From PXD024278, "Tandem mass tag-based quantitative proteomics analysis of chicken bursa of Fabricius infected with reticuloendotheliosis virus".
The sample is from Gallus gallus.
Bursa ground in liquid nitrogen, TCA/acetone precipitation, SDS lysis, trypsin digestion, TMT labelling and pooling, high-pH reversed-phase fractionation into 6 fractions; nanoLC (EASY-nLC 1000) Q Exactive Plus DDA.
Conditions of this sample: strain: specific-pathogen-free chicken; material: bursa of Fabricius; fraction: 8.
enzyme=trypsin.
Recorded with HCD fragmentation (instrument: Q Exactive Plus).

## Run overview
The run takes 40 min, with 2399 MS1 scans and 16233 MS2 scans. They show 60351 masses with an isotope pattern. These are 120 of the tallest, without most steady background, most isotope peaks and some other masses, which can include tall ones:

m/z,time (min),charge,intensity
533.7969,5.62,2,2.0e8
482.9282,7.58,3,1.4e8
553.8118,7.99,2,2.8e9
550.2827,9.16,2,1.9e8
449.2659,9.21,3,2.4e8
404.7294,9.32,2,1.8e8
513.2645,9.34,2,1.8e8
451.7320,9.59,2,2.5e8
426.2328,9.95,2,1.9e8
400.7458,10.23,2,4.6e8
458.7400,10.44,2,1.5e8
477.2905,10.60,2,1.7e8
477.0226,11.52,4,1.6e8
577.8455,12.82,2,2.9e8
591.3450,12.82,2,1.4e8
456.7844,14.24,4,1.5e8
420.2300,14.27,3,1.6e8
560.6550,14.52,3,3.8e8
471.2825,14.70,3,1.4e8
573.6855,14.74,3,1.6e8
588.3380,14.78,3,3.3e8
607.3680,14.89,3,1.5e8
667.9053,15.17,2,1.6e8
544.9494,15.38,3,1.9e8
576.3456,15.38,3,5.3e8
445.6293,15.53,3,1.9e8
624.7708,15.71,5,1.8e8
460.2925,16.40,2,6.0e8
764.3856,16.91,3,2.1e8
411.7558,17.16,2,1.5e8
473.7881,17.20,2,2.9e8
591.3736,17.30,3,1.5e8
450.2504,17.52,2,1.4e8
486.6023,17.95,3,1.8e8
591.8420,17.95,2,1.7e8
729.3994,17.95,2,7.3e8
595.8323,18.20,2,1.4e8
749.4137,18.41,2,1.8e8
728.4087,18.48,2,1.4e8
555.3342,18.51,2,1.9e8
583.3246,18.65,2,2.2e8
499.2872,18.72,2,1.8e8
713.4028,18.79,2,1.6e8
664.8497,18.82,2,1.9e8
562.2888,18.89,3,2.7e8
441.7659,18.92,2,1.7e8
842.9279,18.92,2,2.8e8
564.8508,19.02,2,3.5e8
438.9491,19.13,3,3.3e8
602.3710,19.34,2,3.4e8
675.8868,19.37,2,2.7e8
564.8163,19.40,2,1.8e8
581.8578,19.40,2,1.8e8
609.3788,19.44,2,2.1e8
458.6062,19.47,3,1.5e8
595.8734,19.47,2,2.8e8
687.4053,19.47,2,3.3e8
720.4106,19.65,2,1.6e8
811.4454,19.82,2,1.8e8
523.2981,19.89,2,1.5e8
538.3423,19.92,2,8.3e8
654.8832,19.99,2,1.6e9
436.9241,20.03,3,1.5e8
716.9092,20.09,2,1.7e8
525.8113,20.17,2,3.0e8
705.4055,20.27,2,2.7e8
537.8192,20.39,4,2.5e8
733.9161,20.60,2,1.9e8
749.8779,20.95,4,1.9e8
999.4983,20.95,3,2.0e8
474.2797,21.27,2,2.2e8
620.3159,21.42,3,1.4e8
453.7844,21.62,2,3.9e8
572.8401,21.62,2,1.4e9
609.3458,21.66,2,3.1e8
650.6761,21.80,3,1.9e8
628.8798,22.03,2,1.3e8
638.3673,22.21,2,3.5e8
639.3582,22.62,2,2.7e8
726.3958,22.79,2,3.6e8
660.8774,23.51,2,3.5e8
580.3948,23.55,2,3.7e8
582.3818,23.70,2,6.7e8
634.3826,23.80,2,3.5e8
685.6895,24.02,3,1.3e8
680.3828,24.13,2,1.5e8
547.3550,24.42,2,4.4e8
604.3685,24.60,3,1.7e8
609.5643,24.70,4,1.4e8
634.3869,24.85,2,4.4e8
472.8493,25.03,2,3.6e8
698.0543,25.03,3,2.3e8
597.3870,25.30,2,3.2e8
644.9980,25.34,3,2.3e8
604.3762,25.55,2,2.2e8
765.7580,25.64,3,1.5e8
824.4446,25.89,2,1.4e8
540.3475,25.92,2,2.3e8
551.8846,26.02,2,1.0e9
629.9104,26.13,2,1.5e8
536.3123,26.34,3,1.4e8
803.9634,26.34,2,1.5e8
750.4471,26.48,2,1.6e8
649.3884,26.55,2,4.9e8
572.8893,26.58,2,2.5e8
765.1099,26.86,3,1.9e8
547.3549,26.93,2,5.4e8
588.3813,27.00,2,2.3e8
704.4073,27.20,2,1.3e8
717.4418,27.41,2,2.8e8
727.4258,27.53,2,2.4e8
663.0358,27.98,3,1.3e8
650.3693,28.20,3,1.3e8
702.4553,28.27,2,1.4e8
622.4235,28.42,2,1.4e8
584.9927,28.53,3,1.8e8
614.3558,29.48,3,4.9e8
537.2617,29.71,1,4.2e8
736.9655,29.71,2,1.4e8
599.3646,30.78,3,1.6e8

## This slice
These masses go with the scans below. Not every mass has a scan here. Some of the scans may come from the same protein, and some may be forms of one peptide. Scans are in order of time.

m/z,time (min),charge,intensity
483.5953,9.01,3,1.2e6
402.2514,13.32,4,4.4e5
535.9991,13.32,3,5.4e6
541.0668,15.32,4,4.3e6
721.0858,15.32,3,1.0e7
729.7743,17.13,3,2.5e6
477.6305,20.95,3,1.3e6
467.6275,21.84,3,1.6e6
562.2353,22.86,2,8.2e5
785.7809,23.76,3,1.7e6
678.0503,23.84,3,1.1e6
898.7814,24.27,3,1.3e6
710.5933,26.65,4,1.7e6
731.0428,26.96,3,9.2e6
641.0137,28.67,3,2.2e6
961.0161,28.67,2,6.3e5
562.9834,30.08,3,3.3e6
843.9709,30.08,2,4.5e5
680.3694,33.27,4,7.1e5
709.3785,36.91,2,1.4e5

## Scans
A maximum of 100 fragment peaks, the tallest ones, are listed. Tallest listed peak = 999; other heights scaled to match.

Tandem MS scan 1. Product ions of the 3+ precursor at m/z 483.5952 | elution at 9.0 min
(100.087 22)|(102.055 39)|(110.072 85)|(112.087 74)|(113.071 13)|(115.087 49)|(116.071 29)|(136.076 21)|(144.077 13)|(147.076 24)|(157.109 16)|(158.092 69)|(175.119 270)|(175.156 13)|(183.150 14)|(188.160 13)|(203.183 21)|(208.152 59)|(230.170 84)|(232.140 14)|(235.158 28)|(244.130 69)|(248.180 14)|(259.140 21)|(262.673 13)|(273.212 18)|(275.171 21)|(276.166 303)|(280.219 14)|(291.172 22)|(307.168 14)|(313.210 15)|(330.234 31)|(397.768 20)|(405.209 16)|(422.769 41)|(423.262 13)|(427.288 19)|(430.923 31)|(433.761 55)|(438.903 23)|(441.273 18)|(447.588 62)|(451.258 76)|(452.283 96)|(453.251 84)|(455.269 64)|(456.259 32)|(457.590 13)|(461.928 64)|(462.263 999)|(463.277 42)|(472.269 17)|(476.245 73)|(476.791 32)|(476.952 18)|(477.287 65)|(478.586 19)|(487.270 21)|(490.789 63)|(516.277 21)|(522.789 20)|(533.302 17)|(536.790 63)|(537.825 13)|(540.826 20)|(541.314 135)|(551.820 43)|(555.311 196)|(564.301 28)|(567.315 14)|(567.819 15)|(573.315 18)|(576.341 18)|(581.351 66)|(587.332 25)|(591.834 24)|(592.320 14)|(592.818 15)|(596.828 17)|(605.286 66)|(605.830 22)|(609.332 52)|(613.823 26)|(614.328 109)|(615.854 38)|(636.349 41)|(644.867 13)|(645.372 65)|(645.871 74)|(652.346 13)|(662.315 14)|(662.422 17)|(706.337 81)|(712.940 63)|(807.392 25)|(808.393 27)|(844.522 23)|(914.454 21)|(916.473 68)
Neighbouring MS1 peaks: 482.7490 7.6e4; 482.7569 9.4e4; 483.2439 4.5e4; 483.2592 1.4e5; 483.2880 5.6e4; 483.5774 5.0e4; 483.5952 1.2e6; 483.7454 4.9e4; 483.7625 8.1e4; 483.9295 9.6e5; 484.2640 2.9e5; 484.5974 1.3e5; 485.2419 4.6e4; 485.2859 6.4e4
Assignment: (tmt)-M(ox)RPLTEAETR (confident)
Source protein: 60S ribosome subunit biogenesis protein NIP7 homolog (NIP7, E1C494)
Fragment ions:
m/z 102.06: immonium E
m/z 112.09: immonium R-NH3
m/z 157.11: y1-H2O
m/z 158.09: y1-NH3
m/z 175.12: y1
m/z 230.17: tag ion
m/z 259.14: y2-NH3
m/z 276.17: y2
m/z 307.17: b3-NH3++
m/z 405.21: y3
m/z 462.26: p-CH4SO+++
m/z 476.25: y4
m/z 487.27: b6++
m/z 516.28: b2-NH3
m/z 522.79: b7++
m/z 533.30: b2
m/z 536.79: y9++
m/z 605.29: y5
m/z 706.34: y6
m/z 916.47: y8

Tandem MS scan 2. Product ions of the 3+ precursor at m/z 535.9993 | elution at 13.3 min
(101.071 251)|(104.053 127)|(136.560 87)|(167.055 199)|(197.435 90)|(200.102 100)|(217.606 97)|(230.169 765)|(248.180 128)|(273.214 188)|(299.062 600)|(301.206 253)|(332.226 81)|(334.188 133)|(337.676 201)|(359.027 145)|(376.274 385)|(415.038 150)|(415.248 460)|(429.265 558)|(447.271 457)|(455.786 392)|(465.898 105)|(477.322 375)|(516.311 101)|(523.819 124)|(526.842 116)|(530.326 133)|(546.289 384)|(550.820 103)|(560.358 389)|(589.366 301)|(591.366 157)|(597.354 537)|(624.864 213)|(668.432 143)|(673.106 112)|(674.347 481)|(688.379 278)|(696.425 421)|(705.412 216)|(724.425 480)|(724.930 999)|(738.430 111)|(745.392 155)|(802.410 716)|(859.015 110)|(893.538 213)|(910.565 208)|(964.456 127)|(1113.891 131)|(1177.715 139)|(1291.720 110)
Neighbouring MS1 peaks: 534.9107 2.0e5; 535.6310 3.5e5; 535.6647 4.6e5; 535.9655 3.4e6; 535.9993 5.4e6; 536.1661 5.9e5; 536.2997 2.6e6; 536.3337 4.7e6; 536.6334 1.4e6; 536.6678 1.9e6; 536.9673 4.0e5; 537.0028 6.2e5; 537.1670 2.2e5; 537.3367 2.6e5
Assignment: (tmt)-AQPAVPPRPSK(tmt) (confident)
Source protein: Neutrophil cytosolic factor 1C pseudo (NCF1C, A0A8V1ACM1)
Fragment ions:
m/z 101.07: immonium Q
m/z 230.17: tag ion
m/z 273.21: a1
m/z 301.21: b1
m/z 376.27: y1
m/z 429.27: b2
m/z 447.27: y6-NH3++
m/z 455.79: y6++
m/z 523.82: b8++
m/z 530.33: p-NH3+++
m/z 560.36: y3
m/z 589.37: y9++
m/z 597.35: b4
m/z 668.43: a5
m/z 696.43: b5
m/z 893.54: y6-NH3
m/z 910.57: y6
m/z 1177.72: y9
Further peaks fit a co-eluting peptide: (tmt)-NAMQAGVNNTK(tmt) (3+, m/z 535.96): b2 415.25, y2 477.32, b3 546.29, y3 591.37, b4 674.35, y4 705.41, b6 802.41

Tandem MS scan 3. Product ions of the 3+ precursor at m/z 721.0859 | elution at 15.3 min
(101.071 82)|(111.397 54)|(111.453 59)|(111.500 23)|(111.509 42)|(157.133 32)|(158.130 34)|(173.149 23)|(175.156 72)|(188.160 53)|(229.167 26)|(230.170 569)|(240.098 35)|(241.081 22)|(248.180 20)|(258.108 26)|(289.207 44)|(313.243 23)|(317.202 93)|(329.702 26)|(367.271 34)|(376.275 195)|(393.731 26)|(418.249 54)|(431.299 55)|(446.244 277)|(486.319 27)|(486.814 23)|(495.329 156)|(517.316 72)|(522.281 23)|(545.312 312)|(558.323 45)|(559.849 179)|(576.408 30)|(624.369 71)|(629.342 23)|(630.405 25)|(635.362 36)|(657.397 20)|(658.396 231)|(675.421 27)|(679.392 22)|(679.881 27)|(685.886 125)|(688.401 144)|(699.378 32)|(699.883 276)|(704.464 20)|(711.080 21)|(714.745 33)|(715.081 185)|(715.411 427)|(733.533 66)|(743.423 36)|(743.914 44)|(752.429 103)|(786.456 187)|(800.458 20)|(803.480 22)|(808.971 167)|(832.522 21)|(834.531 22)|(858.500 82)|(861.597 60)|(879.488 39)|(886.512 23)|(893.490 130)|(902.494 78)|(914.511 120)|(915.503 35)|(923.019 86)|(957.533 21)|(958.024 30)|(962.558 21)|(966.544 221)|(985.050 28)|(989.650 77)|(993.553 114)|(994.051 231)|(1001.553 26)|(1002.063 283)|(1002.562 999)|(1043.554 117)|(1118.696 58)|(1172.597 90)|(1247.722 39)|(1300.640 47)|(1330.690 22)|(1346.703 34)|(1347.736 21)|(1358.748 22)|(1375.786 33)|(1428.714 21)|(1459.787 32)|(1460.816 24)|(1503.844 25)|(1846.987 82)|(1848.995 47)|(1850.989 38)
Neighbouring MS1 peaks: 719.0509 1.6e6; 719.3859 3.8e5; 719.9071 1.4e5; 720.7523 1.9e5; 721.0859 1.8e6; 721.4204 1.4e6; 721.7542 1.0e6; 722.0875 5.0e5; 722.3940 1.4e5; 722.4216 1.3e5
Assignment: (tmt)-SEVLQQEEQQK(tmt)K(tmt) (confident)
Source protein: Ribosome binding protein 1 (RRBP1, A0A8V0Z8S8)
Fragment ions:
m/z 101.07: immonium Q
m/z 230.17: tag ion
m/z 240.10: internal QE-H2O
m/z 258.11: internal QE
m/z 289.21: a1
m/z 317.20: b1
m/z 367.27: y2++
m/z 376.28: y1
m/z 418.25: a2
m/z 431.30: y3++
m/z 446.24: b2
m/z 486.32: internal QK(tmt)
m/z 486.81: y4-NH3++
m/z 495.33: y4++
m/z 517.32: a3
m/z 545.31: b3
m/z 559.85: y5++
m/z 624.37: y6++
m/z 630.41: a4
m/z 658.40: b4
m/z 679.39: y7-H2O++
m/z 679.88: y7-NH3++
m/z 688.40: y7++
m/z 715.08: p-H2O+++
m/z 715.41: p-NH3+++
m/z 733.53: y2
m/z 743.42: y8-H2O++
m/z 743.91: y8-NH3++
m/z 752.43: y8++
m/z 786.46: b5
m/z 800.46: y9-NH3++
m/z 808.97: y9++
m/z 858.50: y10++
m/z 861.60: y3
m/z 886.51: a6
m/z 893.49: b11++
m/z 914.51: b6
m/z 923.02: y11++
m/z 989.65: y4
m/z 1043.55: b7
m/z 1118.70: y5
m/z 1172.60: b8
m/z 1247.72: y6
m/z 1375.79: y7
m/z 1428.71: b10
m/z 1503.84: y8

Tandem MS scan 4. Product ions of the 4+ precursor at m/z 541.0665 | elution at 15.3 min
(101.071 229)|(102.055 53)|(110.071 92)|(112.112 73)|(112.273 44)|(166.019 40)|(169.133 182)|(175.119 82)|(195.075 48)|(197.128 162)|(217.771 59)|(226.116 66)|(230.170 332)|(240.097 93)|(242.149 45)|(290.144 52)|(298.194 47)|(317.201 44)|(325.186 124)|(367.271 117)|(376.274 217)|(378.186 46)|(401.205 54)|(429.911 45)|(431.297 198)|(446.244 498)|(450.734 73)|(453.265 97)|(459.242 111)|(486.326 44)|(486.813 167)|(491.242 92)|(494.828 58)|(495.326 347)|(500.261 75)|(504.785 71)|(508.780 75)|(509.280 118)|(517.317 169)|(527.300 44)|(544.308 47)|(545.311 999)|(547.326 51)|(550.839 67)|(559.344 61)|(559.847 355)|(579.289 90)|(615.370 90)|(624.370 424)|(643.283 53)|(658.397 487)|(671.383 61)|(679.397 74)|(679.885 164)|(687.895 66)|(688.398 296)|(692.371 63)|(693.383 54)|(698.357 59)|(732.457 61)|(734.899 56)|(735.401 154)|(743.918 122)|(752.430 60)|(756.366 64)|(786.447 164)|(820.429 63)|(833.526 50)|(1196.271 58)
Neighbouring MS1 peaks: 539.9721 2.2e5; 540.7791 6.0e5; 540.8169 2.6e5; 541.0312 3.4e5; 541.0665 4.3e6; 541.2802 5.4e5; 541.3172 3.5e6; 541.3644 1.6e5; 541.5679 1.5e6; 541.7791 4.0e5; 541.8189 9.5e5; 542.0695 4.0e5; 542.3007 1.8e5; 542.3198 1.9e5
The same neutral mass as scan 3, at another charge and at about the same time. The peaks in common include that scan's y1, y2++, y3++, y4++, y5++, y6++, y7++ and y8++.
Assignment: (tmt)-SEVLQQEEQQK(tmt)K(tmt) (confident)
Source protein: Ribosome binding protein 1 (RRBP1, A0A8V0Z8S8)
Fragment ions:
m/z 101.07: immonium Q
m/z 102.06: immonium E
m/z 230.17: tag ion
m/z 242.15: internal LQ
m/z 317.20: b1
m/z 367.27: y2++
m/z 376.27: y1
m/z 431.30: y3++
m/z 446.24: b2
m/z 486.33: internal QK(tmt)
m/z 486.81: y4-NH3++
m/z 495.33: y4++
m/z 517.32: a3
m/z 527.30: b3-H2O
m/z 545.31: b3
m/z 550.84: y5-H2O++
m/z 559.85: y5++
m/z 615.37: y6-H2O++
m/z 624.37: y6++
m/z 658.40: b4
m/z 679.40: y7-H2O++
m/z 679.89: y7-NH3++
m/z 688.40: y7++
m/z 743.92: y8-NH3++
m/z 752.43: y8++
m/z 786.45: b5

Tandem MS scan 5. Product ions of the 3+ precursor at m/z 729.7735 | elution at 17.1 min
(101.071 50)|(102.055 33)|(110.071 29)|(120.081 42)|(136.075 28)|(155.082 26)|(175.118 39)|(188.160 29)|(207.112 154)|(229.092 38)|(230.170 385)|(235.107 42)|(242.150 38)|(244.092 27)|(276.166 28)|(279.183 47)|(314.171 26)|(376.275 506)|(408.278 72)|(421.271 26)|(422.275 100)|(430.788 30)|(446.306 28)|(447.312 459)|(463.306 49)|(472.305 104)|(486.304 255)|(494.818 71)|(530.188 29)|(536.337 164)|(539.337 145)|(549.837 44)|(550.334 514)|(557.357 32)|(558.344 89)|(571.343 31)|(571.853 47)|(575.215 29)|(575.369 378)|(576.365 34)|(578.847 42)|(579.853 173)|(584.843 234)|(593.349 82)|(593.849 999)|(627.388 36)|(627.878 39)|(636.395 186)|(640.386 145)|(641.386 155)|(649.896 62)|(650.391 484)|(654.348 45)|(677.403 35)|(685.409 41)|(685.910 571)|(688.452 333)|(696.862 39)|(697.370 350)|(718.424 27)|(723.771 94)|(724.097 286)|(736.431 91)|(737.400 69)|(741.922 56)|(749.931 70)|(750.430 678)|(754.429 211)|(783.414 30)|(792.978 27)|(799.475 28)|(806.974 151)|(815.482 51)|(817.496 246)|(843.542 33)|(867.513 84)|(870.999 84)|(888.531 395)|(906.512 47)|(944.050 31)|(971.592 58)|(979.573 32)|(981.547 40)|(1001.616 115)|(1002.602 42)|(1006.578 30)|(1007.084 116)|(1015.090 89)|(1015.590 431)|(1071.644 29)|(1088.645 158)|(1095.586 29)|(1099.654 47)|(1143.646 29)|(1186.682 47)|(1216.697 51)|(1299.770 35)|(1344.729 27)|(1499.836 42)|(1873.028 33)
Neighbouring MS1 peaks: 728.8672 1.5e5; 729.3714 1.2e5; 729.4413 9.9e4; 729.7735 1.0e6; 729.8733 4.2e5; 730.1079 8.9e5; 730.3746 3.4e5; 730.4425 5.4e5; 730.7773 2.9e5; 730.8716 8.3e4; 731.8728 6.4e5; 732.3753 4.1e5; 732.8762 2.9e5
Assignment: (tmt)-AK(tmt)GQQQSIAELQAK(tmt) (confident)
Source protein: Ribosome binding protein 1 (RRBP1, A0A8V0Z8S8)
Fragment ions:
m/z 101.07: immonium Q
m/z 102.06: immonium E
m/z 230.17: tag ion
m/z 242.15: internal LQ
m/z 314.17: internal IAE
m/z 376.28: y1
m/z 422.28: b4++
m/z 447.31: y2
m/z 486.30: b5++
m/z 550.33: b6++
m/z 557.36: y3-H2O
m/z 558.34: y3-NH3
m/z 575.37: y3
m/z 584.84: b7-H2O++
m/z 593.85: b7++
m/z 641.39: b8-H2O++
m/z 650.39: b8++
m/z 685.91: b9++
m/z 688.45: y4
m/z 723.77: p-H2O+++
m/z 724.10: p-NH3+++
m/z 741.92: b10-NH3++
m/z 750.43: b10++
m/z 806.97: b11++
m/z 817.50: y5
m/z 843.54: b4
m/z 871.00: b12++
m/z 888.53: y6
m/z 906.51: b13++
m/z 944.05: y13++
m/z 971.59: b5
m/z 1001.62: y7
m/z 1088.65: y8
m/z 1099.65: b6
m/z 1186.68: b7
m/z 1216.70: y9
m/z 1299.77: b8

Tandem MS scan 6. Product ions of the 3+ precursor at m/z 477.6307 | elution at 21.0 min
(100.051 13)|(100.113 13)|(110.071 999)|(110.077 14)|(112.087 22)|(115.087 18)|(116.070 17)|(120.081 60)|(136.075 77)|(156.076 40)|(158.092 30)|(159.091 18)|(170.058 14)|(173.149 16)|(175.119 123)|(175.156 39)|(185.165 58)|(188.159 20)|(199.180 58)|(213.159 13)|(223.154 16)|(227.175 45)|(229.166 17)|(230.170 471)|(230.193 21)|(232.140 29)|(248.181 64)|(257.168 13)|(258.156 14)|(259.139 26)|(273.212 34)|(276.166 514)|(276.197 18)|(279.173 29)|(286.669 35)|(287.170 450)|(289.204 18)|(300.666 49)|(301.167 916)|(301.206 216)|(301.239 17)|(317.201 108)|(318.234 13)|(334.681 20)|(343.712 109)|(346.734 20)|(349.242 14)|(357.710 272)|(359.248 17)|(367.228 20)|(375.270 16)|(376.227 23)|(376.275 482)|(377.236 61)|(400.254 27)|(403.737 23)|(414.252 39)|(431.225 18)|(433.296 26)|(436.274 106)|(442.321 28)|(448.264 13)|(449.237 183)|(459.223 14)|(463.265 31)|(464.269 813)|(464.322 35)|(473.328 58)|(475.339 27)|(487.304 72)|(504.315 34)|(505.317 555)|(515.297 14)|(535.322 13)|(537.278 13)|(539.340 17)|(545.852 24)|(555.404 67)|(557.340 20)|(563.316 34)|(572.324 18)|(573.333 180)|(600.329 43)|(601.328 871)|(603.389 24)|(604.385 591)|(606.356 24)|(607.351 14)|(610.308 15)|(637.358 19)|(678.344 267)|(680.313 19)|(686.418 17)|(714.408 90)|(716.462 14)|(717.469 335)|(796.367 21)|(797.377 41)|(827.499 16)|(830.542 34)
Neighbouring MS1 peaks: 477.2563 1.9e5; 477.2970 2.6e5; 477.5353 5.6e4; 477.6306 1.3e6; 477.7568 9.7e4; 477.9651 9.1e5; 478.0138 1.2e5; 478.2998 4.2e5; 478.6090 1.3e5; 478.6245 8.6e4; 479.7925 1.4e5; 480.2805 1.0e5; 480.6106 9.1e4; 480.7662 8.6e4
Assignment: (tmt)-AYHLLVEK(tmt) (confident)
Source protein: Methionine synthase (MTR, A0A8V0Y243)
Fragment ions:
m/z 110.07: immonium H
m/z 136.08: immonium Y
m/z 185.17: internal LV-CO
m/z 199.18: internal LL-CO
m/z 213.16: internal LV
m/z 227.18: internal LL
m/z 230.17: tag ion
m/z 273.21: a1
m/z 301.17: b3++
m/z 301.21: b1
m/z 357.71: b4++
m/z 359.25: y1-NH3
m/z 376.28: y1
m/z 414.25: b5++
m/z 436.27: a2
m/z 464.27: b2
m/z 487.30: y2-H2O
m/z 505.32: y2
m/z 573.33: a3
m/z 601.33: b3
m/z 604.39: y3
m/z 686.42: a4
m/z 714.41: b4
m/z 717.47: y4
m/z 827.50: b5

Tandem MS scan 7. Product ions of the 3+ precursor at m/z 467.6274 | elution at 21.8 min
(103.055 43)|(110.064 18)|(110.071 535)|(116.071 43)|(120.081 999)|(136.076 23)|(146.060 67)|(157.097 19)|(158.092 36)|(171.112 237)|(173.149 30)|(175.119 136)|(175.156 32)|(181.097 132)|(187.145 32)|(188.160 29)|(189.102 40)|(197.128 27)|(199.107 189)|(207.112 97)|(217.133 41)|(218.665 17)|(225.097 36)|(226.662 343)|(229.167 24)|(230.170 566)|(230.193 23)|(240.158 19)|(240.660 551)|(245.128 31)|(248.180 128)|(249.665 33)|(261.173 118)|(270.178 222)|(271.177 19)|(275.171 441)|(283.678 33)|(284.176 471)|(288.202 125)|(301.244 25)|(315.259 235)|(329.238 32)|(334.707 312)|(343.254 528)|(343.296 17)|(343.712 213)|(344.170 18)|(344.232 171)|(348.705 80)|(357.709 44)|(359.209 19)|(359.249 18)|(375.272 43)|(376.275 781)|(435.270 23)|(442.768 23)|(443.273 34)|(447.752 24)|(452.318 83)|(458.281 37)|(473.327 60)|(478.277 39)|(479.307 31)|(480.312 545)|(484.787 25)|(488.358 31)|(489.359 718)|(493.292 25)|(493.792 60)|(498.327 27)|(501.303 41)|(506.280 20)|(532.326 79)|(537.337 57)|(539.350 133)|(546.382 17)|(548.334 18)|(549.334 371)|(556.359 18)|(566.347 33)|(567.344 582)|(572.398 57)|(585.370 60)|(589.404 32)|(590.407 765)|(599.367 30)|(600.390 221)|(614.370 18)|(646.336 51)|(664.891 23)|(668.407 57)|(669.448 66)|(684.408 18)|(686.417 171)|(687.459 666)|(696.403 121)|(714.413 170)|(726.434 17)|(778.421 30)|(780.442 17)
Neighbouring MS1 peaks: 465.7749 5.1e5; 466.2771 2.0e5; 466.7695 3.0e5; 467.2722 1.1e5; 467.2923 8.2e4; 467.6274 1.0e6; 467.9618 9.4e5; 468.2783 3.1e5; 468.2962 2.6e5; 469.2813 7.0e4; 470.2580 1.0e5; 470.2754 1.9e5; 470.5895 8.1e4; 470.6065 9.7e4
Assignment: (tmt)-IHSFPTLK(tmt) (confident)
Source protein: Protein disulfide-isomerase (P4HB, P09102)
Fragment ions:
m/z 110.07: immonium H
m/z 120.08: immonium F
m/z 171.11: internal PT-CO
m/z 181.10: internal PT-H2O
m/z 199.11: internal PT
m/z 217.13: internal FP-CO
m/z 225.10: internal HS
m/z 230.17: tag ion
m/z 240.66: b2++
m/z 245.13: internal FP
m/z 275.17: b3-H2O++
m/z 284.18: b3++
m/z 315.26: a1
m/z 343.25: b1
m/z 344.23: y4++
m/z 348.71: b4-H2O++
m/z 357.71: b4++
m/z 359.25: y1-NH3
m/z 376.28: y1
m/z 447.75: b6-H2O++
m/z 452.32: a2
m/z 480.31: b2
m/z 489.36: y2
m/z 539.35: a3
m/z 549.33: b3-H2O
m/z 567.34: b3
m/z 572.40: y3-H2O
m/z 590.41: y3
m/z 669.45: y4-H2O
m/z 686.42: a4
m/z 687.46: y4
m/z 696.40: b4-H2O
m/z 714.41: b4

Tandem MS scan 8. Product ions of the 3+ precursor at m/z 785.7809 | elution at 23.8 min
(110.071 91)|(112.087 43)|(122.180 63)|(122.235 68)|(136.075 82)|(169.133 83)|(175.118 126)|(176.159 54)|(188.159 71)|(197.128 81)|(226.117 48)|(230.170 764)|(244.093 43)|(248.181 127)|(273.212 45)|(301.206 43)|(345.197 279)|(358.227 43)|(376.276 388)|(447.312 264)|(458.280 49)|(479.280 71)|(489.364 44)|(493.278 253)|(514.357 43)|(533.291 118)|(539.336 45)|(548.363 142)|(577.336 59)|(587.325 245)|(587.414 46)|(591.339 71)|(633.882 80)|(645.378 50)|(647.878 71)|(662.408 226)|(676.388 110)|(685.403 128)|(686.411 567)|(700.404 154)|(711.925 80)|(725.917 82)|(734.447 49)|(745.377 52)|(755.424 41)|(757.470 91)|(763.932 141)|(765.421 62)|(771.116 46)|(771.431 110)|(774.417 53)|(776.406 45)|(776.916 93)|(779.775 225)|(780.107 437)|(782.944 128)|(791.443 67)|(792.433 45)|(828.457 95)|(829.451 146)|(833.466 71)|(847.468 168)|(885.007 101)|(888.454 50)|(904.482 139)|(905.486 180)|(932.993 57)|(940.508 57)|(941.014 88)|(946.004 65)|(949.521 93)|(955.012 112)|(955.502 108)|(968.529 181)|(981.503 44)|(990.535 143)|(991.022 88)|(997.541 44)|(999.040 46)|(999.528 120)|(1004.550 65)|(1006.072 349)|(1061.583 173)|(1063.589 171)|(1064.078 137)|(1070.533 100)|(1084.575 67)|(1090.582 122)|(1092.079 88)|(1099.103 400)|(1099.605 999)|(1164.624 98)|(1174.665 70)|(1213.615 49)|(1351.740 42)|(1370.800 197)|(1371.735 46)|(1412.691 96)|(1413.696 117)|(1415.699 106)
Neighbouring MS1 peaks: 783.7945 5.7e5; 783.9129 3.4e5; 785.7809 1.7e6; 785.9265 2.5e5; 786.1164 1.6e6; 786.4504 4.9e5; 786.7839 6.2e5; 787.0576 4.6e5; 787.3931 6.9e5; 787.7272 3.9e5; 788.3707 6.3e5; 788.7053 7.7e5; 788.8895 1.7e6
Assignment: (tmt)-DLEIERPVIGVNENTAK(tmt) (confident)
Source protein: NDRG family member 3 (LOC107057310, A0A8V0ZM92)
Fragment ions:
m/z 112.09: immonium R-NH3
m/z 169.13: internal PV-CO
m/z 197.13: internal PV
m/z 230.17: tag ion
m/z 244.09: internal NE
m/z 345.20: b1
m/z 376.28: y1
m/z 447.31: y2
m/z 458.28: b2
m/z 493.28: b6++
m/z 533.29: b7-NH3++
m/z 548.36: y3
m/z 587.33: b3
m/z 591.34: b8++
m/z 645.38: y4-NH3
m/z 647.88: b9++
m/z 662.41: y4
m/z 676.39: b10++
m/z 700.40: b4
m/z 725.92: b11++
m/z 755.42: y12-NH3++
m/z 763.93: y12++
m/z 774.42: y5-NH3
m/z 779.78: p-H2O+++
m/z 780.11: p-NH3+++
m/z 782.94: b12++
m/z 791.44: y5
m/z 828.46: y13++
m/z 829.45: b5
m/z 847.47: b13++
m/z 885.01: y14++
m/z 888.45: y6-NH3
m/z 904.48: b14++
m/z 905.49: y6
m/z 940.51: y15-H2O++
m/z 941.01: y15-NH3++
m/z 946.00: b15-H2O++
m/z 949.52: y15++
m/z 955.01: b15++
m/z 968.53: b6-NH3
m/z 990.54: b16++
m/z 997.54: y16-NH3++
m/z 1004.55: y7
m/z 1006.07: y16++
m/z 1061.58: y8
m/z 1164.62: b8-NH3
m/z 1174.67: y9
m/z 1370.80: y11

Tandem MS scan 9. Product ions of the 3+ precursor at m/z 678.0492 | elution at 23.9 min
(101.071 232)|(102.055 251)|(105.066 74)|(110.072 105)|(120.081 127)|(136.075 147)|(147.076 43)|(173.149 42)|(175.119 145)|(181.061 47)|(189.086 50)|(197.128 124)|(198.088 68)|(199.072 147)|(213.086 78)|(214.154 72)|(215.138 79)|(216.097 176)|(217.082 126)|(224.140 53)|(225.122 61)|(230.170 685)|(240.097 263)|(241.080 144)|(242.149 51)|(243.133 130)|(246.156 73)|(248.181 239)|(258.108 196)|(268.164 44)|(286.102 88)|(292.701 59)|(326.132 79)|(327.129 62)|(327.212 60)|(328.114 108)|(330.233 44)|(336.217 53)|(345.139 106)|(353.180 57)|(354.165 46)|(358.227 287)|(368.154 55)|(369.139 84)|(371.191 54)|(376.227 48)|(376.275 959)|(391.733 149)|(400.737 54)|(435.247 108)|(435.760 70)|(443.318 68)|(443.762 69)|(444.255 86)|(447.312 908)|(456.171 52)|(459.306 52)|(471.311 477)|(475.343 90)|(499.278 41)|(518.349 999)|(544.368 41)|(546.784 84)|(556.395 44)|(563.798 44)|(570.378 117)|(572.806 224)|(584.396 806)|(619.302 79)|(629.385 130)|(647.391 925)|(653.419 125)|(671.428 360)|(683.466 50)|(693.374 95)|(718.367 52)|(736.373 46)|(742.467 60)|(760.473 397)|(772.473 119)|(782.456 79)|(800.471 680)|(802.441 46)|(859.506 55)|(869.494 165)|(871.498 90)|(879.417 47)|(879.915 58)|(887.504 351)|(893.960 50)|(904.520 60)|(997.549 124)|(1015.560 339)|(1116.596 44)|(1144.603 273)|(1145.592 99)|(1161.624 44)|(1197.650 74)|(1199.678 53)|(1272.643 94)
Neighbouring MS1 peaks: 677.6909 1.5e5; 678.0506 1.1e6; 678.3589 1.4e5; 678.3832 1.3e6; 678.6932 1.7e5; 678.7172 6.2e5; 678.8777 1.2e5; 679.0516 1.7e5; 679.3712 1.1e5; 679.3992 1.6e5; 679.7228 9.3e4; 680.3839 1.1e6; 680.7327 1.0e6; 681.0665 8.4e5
Assignment: (tmt)-QLLSESQEQLEAAK(tmt) (confident)
Source protein: Ribosome binding protein 1 (RRBP1, A0A8V0Z8S8)
Fragment ions:
m/z 101.07: immonium Q
m/z 102.06: immonium E
m/z 189.09: internal SE-CO
m/z 198.09: internal SQ-H2O
m/z 199.07: internal SE-H2O
m/z 214.15: internal QL-CO
m/z 215.14: internal LE-CO
m/z 216.10: internal SQ
m/z 217.08: internal SE
m/z 225.12: internal LE-H2O
m/z 230.17: tag ion
m/z 240.10: internal QE-H2O
m/z 242.15: internal QL
m/z 243.13: internal LE
m/z 258.11: internal QE
m/z 327.13: internal ESQ-H2O
m/z 330.23: a1
m/z 345.14: internal ESQ
m/z 353.18: internal EQL-H2O
m/z 358.23: b1
m/z 371.19: internal EQL
m/z 376.28: y1
m/z 435.76: y6-H2O++
m/z 443.32: a2
m/z 447.31: y2
m/z 471.31: b2
m/z 518.35: y3
m/z 556.40: a3
m/z 584.40: b3
m/z 629.39: y4-H2O
m/z 647.39: y4
m/z 653.42: b4-H2O
m/z 671.43: b4
m/z 742.47: y5-H2O
m/z 760.47: y5
m/z 772.47: a5
m/z 782.46: b5-H2O
m/z 800.47: b5
m/z 859.51: a6
m/z 869.49: b6-H2O
m/z 887.50: b6
m/z 997.55: b7-H2O
m/z 1015.56: b7
m/z 1144.60: b8

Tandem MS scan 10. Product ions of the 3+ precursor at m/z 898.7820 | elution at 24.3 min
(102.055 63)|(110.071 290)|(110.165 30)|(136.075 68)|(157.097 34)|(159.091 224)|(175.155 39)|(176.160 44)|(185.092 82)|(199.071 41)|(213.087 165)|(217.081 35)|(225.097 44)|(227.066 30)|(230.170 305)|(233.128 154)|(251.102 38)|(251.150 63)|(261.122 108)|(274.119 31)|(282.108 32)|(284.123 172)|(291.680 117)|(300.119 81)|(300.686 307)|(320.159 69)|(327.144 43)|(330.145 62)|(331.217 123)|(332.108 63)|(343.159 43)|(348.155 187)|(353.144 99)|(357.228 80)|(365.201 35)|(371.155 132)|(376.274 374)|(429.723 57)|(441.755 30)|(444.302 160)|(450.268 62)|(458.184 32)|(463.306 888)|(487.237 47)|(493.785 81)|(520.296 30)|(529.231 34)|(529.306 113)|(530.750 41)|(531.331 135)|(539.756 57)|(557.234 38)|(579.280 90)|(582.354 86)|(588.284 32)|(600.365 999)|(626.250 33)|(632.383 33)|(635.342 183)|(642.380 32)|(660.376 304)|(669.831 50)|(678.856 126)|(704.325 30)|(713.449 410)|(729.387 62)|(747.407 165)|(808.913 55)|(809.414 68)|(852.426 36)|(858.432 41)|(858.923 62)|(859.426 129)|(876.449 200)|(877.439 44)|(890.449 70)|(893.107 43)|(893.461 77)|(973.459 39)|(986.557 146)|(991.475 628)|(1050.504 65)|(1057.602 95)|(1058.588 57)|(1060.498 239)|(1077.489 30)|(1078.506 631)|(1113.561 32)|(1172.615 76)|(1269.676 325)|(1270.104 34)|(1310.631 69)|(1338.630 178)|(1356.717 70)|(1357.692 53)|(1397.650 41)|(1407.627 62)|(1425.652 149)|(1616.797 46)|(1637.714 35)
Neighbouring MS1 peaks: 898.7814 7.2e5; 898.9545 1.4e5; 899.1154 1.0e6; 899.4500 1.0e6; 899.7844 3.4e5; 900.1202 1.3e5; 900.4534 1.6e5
Assignment: (tmt)-TLSESEDSPYSPDASWLHSK(tmt) (confident)
Source protein: Phosphatidylserine synthase 1 (PTDSS1, Q5ZM65)
Fragment ions:
m/z 102.06: immonium E
m/z 110.07: immonium H
m/z 136.08: immonium Y
m/z 157.10: internal SP-CO
m/z 159.09: immonium W
m/z 185.09: internal SP
m/z 199.07: internal SE-H2O
m/z 213.09: internal PD
m/z 217.08: internal SE
m/z 225.10: internal HS
m/z 230.17: tag ion
m/z 233.13: internal PY-CO
m/z 251.10: internal YS
m/z 251.15: internal LH
m/z 261.12: internal PY
m/z 274.12: internal SW
m/z 282.11: internal DSP-H2O
m/z 284.12: internal PDA
m/z 291.68: y3-H2O++
m/z 300.12: internal DSP
m/z 300.69: y3++
m/z 330.15: internal SPY-H2O
m/z 331.22: b1
m/z 332.11: internal SED
m/z 348.16: internal SPY
m/z 357.23: y4++
m/z 371.16: internal SPDA
m/z 376.27: y1
m/z 441.76: y5-NH3++
m/z 444.30: b2
m/z 450.27: y5++
m/z 463.31: y2
m/z 493.79: y6++
m/z 520.30: y7-H2O++
m/z 529.31: y7++
m/z 531.33: b3
m/z 557.23: internal PDASW
m/z 582.35: y3-H2O
m/z 600.37: y3
m/z 632.38: a4
m/z 635.34: y9++
m/z 660.38: b4
m/z 678.86: y10++
m/z 713.45: y4
m/z 729.39: b5-H2O
m/z 747.41: b5
m/z 808.91: y12++
m/z 809.41: y12++ 13C
m/z 852.43: y13++
m/z 858.43: b6-H2O
m/z 876.45: b6
m/z 893.11: p-NH3+++
m/z 973.46: b7-H2O
m/z 986.56: y6
m/z 991.48: b7
m/z 1057.60: y7
m/z 1060.50: b8-H2O
m/z 1078.51: b8
m/z 1172.62: y8
m/z 1269.68: y9
m/z 1310.63: a10
m/z 1338.63: b10
m/z 1356.72: y10
m/z 1407.63: b11-H2O
m/z 1425.65: b11

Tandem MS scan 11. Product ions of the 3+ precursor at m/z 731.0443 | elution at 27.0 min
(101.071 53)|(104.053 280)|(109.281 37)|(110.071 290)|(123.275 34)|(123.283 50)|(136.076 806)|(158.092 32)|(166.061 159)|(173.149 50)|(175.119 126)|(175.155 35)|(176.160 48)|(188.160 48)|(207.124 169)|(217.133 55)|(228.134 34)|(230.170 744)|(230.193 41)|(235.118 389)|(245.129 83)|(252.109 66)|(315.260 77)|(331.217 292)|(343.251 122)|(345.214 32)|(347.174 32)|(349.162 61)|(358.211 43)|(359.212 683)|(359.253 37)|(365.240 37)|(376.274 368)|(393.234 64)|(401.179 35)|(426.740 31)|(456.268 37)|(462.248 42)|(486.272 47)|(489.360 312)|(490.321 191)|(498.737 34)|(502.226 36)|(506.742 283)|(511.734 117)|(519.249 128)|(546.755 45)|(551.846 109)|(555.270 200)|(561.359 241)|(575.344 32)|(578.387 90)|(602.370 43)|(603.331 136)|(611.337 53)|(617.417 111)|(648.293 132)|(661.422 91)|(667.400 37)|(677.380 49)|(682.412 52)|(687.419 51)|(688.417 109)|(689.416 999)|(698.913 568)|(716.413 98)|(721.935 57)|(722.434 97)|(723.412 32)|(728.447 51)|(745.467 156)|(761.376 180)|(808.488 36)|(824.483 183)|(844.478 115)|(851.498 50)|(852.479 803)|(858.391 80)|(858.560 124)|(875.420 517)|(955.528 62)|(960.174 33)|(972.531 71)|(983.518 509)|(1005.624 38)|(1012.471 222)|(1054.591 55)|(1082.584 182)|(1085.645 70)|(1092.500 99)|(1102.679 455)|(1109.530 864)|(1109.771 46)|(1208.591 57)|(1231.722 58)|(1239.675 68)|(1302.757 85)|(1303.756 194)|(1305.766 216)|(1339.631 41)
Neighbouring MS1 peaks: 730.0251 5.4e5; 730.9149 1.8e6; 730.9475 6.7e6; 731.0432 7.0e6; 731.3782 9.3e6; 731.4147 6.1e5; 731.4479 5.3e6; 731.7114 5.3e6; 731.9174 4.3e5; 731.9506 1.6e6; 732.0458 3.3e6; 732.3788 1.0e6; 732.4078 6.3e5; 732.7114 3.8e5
Assignment: (tmt)-IFAQYMVPHNLETNER (confident)
Source protein: Sister chromatid cohesion protein PDS5 homolog B (PDS5B, Q5F3U9)
Fragment ions:
m/z 101.07: immonium Q
m/z 104.05: immonium M
m/z 110.07: immonium H
m/z 136.08: immonium Y
m/z 158.09: y1-NH3
m/z 175.12: y1
m/z 207.12: internal PH-CO
m/z 228.13: internal NL
m/z 230.17: tag ion
m/z 235.12: internal PH
m/z 252.11: internal HN
m/z 315.26: a1
m/z 343.25: b1
m/z 349.16: internal PHN
m/z 401.18: y3-NH3
m/z 462.25: internal PHNL
m/z 490.32: b2
m/z 502.23: y4-NH3
m/z 506.74: y8++
m/z 519.25: y4
m/z 546.76: y9-NH3++
m/z 555.27: y9++
m/z 561.36: b3
m/z 648.29: y5
m/z 661.42: a4
m/z 689.42: b4
m/z 761.38: y6
m/z 824.48: a5
m/z 852.48: b5
m/z 858.39: y7-NH3
m/z 875.42: y7
m/z 955.53: a6
m/z 983.52: b6
m/z 1012.47: y8
m/z 1054.59: a7
m/z 1082.58: b7
m/z 1092.50: y9-NH3
m/z 1109.53: y9
m/z 1208.59: y10
m/z 1339.63: y11

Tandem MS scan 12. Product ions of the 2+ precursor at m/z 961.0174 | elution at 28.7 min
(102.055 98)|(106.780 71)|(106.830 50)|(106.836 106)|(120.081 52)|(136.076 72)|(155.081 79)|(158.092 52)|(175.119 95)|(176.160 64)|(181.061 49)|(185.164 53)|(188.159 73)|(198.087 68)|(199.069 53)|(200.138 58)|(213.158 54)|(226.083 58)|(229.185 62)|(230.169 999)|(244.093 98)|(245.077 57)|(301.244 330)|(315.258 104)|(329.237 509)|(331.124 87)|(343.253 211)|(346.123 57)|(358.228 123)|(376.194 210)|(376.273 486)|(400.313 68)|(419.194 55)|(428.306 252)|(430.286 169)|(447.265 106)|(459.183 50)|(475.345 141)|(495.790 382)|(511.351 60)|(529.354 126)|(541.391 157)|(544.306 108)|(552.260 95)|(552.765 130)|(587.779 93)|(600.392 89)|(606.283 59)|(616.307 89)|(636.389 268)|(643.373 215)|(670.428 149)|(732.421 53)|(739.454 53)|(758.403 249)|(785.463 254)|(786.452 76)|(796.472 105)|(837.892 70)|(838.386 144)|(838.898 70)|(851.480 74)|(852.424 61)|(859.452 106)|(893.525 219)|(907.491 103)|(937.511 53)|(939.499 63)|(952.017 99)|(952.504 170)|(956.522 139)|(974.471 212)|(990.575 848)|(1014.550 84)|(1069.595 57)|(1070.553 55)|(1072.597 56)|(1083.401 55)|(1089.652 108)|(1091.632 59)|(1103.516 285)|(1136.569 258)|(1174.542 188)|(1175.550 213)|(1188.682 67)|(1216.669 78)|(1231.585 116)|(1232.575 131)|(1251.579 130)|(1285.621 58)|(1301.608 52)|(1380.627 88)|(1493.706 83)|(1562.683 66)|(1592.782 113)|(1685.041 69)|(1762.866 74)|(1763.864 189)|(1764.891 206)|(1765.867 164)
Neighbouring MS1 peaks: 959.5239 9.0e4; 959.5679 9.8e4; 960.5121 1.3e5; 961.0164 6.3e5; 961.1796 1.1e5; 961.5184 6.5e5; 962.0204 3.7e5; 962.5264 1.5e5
Assignment: (tmt)-VVLEDGNLFVTEGSGR (confident)
Source protein: Dihydropyrimidinase like 4 (DPYSL4, A0A8V0X2Q2)
Fragment ions:
m/z 102.06: immonium E
m/z 120.08: immonium F
m/z 158.09: y1-NH3
m/z 175.12: y1
m/z 230.17: tag ion
m/z 301.24: a1
m/z 329.24: b1
m/z 331.12: internal EGSG
m/z 376.19: y4
m/z 400.31: a2
m/z 428.31: b2
m/z 541.39: b3
m/z 606.28: y6
m/z 670.43: b4
m/z 785.46: b5
m/z 852.42: y8
m/z 939.50: b7-NH3
m/z 952.02: p-H2O++
m/z 952.50: p-NH3++
m/z 956.52: b7
m/z 1069.60: b8
m/z 1136.57: y11
m/z 1188.68: a9
m/z 1216.67: b9
m/z 1251.58: y12
m/z 1380.63: y13
m/z 1493.71: y14
m/z 1592.78: y15

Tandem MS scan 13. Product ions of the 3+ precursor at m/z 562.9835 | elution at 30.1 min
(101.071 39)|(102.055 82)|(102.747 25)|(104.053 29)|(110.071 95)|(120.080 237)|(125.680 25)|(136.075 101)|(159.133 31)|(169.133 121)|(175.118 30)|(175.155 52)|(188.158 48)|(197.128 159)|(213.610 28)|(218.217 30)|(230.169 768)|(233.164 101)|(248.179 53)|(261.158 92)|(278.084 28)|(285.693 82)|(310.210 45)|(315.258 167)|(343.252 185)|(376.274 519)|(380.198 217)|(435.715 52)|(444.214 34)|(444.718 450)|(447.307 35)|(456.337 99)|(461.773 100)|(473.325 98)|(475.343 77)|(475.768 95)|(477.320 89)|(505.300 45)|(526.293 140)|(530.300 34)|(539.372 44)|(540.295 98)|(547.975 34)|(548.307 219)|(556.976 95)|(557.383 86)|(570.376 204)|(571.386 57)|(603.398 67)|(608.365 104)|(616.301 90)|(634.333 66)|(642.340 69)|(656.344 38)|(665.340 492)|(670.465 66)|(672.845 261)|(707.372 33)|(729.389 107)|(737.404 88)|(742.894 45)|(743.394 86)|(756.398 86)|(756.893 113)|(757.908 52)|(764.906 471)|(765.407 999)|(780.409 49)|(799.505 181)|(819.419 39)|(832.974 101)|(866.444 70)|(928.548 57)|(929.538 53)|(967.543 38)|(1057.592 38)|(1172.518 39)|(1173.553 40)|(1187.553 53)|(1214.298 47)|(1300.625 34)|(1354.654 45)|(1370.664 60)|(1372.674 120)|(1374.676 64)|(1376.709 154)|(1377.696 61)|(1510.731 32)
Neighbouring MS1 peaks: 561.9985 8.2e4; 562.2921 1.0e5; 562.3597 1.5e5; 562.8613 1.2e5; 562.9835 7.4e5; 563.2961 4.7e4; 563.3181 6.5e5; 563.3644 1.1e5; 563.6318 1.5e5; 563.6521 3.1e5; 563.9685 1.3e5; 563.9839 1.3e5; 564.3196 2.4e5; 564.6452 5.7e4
Assignment: (tmt)-LITLEEEMTK(tmt), carrying a sodium ion in place of a proton (+21.982 Da) at an undetermined site (probable)
Source protein: Protein disulfide-isomerase (P4HB, P09102)
Fragment ions:
m/z 102.06: immonium E
m/z 104.05: immonium M
m/z 230.17: tag ion
m/z 315.26: a1
m/z 343.25: b1
m/z 376.27: y1
m/z 380.20: y4++
m/z 435.72: y5-H2O++
m/z 444.72: y5++
m/z 456.34: b2
m/z 477.32: y2
m/z 539.37: b3-H2O
m/z 556.98: p-H2O+++
m/z 557.38: b3
m/z 608.37: y3
m/z 616.30: y8++
m/z 670.47: b4
m/z 672.85: y9++
m/z 799.51: b5
m/z 928.55: b6

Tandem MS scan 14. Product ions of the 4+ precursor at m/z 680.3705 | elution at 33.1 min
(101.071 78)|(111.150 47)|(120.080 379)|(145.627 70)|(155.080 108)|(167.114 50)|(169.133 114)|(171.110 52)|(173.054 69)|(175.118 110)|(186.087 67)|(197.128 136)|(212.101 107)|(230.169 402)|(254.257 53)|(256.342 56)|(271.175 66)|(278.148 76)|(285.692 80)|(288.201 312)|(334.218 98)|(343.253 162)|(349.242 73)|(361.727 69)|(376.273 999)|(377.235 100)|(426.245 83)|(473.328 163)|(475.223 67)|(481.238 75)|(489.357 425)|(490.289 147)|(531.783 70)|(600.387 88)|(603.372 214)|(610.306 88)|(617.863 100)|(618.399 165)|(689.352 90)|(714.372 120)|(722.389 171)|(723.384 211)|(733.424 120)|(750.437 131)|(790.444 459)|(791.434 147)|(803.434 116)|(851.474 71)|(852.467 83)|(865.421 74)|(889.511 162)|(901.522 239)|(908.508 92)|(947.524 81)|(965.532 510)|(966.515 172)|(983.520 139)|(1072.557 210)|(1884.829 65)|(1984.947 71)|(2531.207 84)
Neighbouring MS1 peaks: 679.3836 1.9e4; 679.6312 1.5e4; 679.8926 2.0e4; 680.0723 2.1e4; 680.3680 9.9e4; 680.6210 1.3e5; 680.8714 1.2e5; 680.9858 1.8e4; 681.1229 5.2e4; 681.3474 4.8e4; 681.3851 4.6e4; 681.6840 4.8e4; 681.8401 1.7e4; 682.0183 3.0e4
Assignment: (tmt)-IM(ox)LFTGGPPTQGPGMVVGDELK(tmt) (confident)
Source protein: Protein transport protein Sec23A (SEC23A, Q5ZK03)
Fragment ions:
m/z 101.07: immonium Q
m/z 120.08: immonium F
m/z 155.08: internal GP
m/z 173.05: internal GD
m/z 186.09: internal QG
m/z 212.10: internal GGP
m/z 230.17: tag ion
m/z 343.25: b1
m/z 376.27: y1
m/z 481.24: internal PPTQG
m/z 489.36: y2
m/z 490.29: b2
m/z 600.39: y3-H2O
m/z 603.37: b3
m/z 618.40: y3
m/z 733.42: y4
m/z 750.44: b4
m/z 790.44: y5
m/z 851.47: b5
m/z 889.51: y6
m/z 908.51: b6
m/z 947.52: b7-H2O
m/z 965.53: b7

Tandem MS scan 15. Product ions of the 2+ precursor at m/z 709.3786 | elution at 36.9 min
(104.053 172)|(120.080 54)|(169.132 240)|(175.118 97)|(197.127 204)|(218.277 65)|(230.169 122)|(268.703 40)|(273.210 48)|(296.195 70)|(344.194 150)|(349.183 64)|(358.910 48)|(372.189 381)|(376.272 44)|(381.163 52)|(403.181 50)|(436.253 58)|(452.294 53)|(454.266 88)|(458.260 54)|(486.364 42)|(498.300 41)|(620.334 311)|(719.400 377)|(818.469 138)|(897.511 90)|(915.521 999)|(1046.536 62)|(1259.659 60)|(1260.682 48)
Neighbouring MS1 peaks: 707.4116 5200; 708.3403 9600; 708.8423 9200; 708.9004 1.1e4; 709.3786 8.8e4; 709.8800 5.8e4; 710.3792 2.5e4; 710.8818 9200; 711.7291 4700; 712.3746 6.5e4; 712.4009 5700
Assignment: unidentified

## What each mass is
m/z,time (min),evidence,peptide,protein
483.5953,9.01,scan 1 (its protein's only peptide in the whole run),(tmt)-M(ox)RPLTEAETR,NIP7 (rests on one peptide)
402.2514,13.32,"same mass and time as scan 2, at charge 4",(tmt)-AQPAVPPRPSK(tmt),NCF1C
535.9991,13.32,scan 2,(tmt)-AQPAVPPRPSK(tmt),NCF1C
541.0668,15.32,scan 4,(tmt)-SEVLQQEEQQK(tmt)K(tmt),RRBP1
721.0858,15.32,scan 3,(tmt)-SEVLQQEEQQK(tmt)K(tmt),RRBP1
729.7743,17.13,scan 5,(tmt)-AK(tmt)GQQQSIAELQAK(tmt),RRBP1
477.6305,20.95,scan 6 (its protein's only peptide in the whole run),(tmt)-AYHLLVEK(tmt),MTR (rests on one peptide)
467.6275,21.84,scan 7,(tmt)-IHSFPTLK(tmt),P4HB
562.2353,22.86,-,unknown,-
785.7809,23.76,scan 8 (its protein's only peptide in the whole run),(tmt)-DLEIERPVIGVNENTAK(tmt),NDRG family member 3 (A0A8V0ZM92) (rests on one peptide)
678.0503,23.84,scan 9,(tmt)-QLLSESQEQLEAAK(tmt),RRBP1
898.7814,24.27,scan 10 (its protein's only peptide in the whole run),(tmt)-TLSESEDSPYSPDASWLHSK(tmt),PTDSS1 (rests on one peptide)
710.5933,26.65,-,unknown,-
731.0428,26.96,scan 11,(tmt)-IFAQYMVPHNLETNER,PDS5B
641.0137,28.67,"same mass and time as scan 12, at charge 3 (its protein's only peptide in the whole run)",(tmt)-VVLEDGNLFVTEGSGR,DPYSL4 (rests on one peptide)
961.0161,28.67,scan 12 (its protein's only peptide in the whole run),(tmt)-VVLEDGNLFVTEGSGR,DPYSL4 (rests on one peptide)
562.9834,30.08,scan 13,(tmt)-LITLEEEMTK(tmt) with a sodium ion in place of a proton (+21.982 Da) (unlocalised),P4HB
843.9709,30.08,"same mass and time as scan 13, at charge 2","(tmt)-LITLEEEMTK(tmt), carrying a sodium ion in place of a proton (+21.982 Da) at an undetermined site",P4HB
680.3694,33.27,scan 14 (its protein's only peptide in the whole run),(tmt)-IM(ox)LFTGGPPTQGPGMVVGDELK(tmt),SEC23A (rests on one peptide)
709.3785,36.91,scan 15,unknown,-

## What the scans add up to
- Scans 3, 4, 5 and 9: 3 peptides of Ribosome binding protein 1 (RRBP1, A0A8V0Z8S8). These scans cover residues 432-443, 498-511 and 820-833 of its 997 residues.
- Scans 7 and 13: 2 peptides of Protein disulfide-isomerase (P4HB, P09102). These scans cover residues 322-331 and 442-449 of its 515 residues.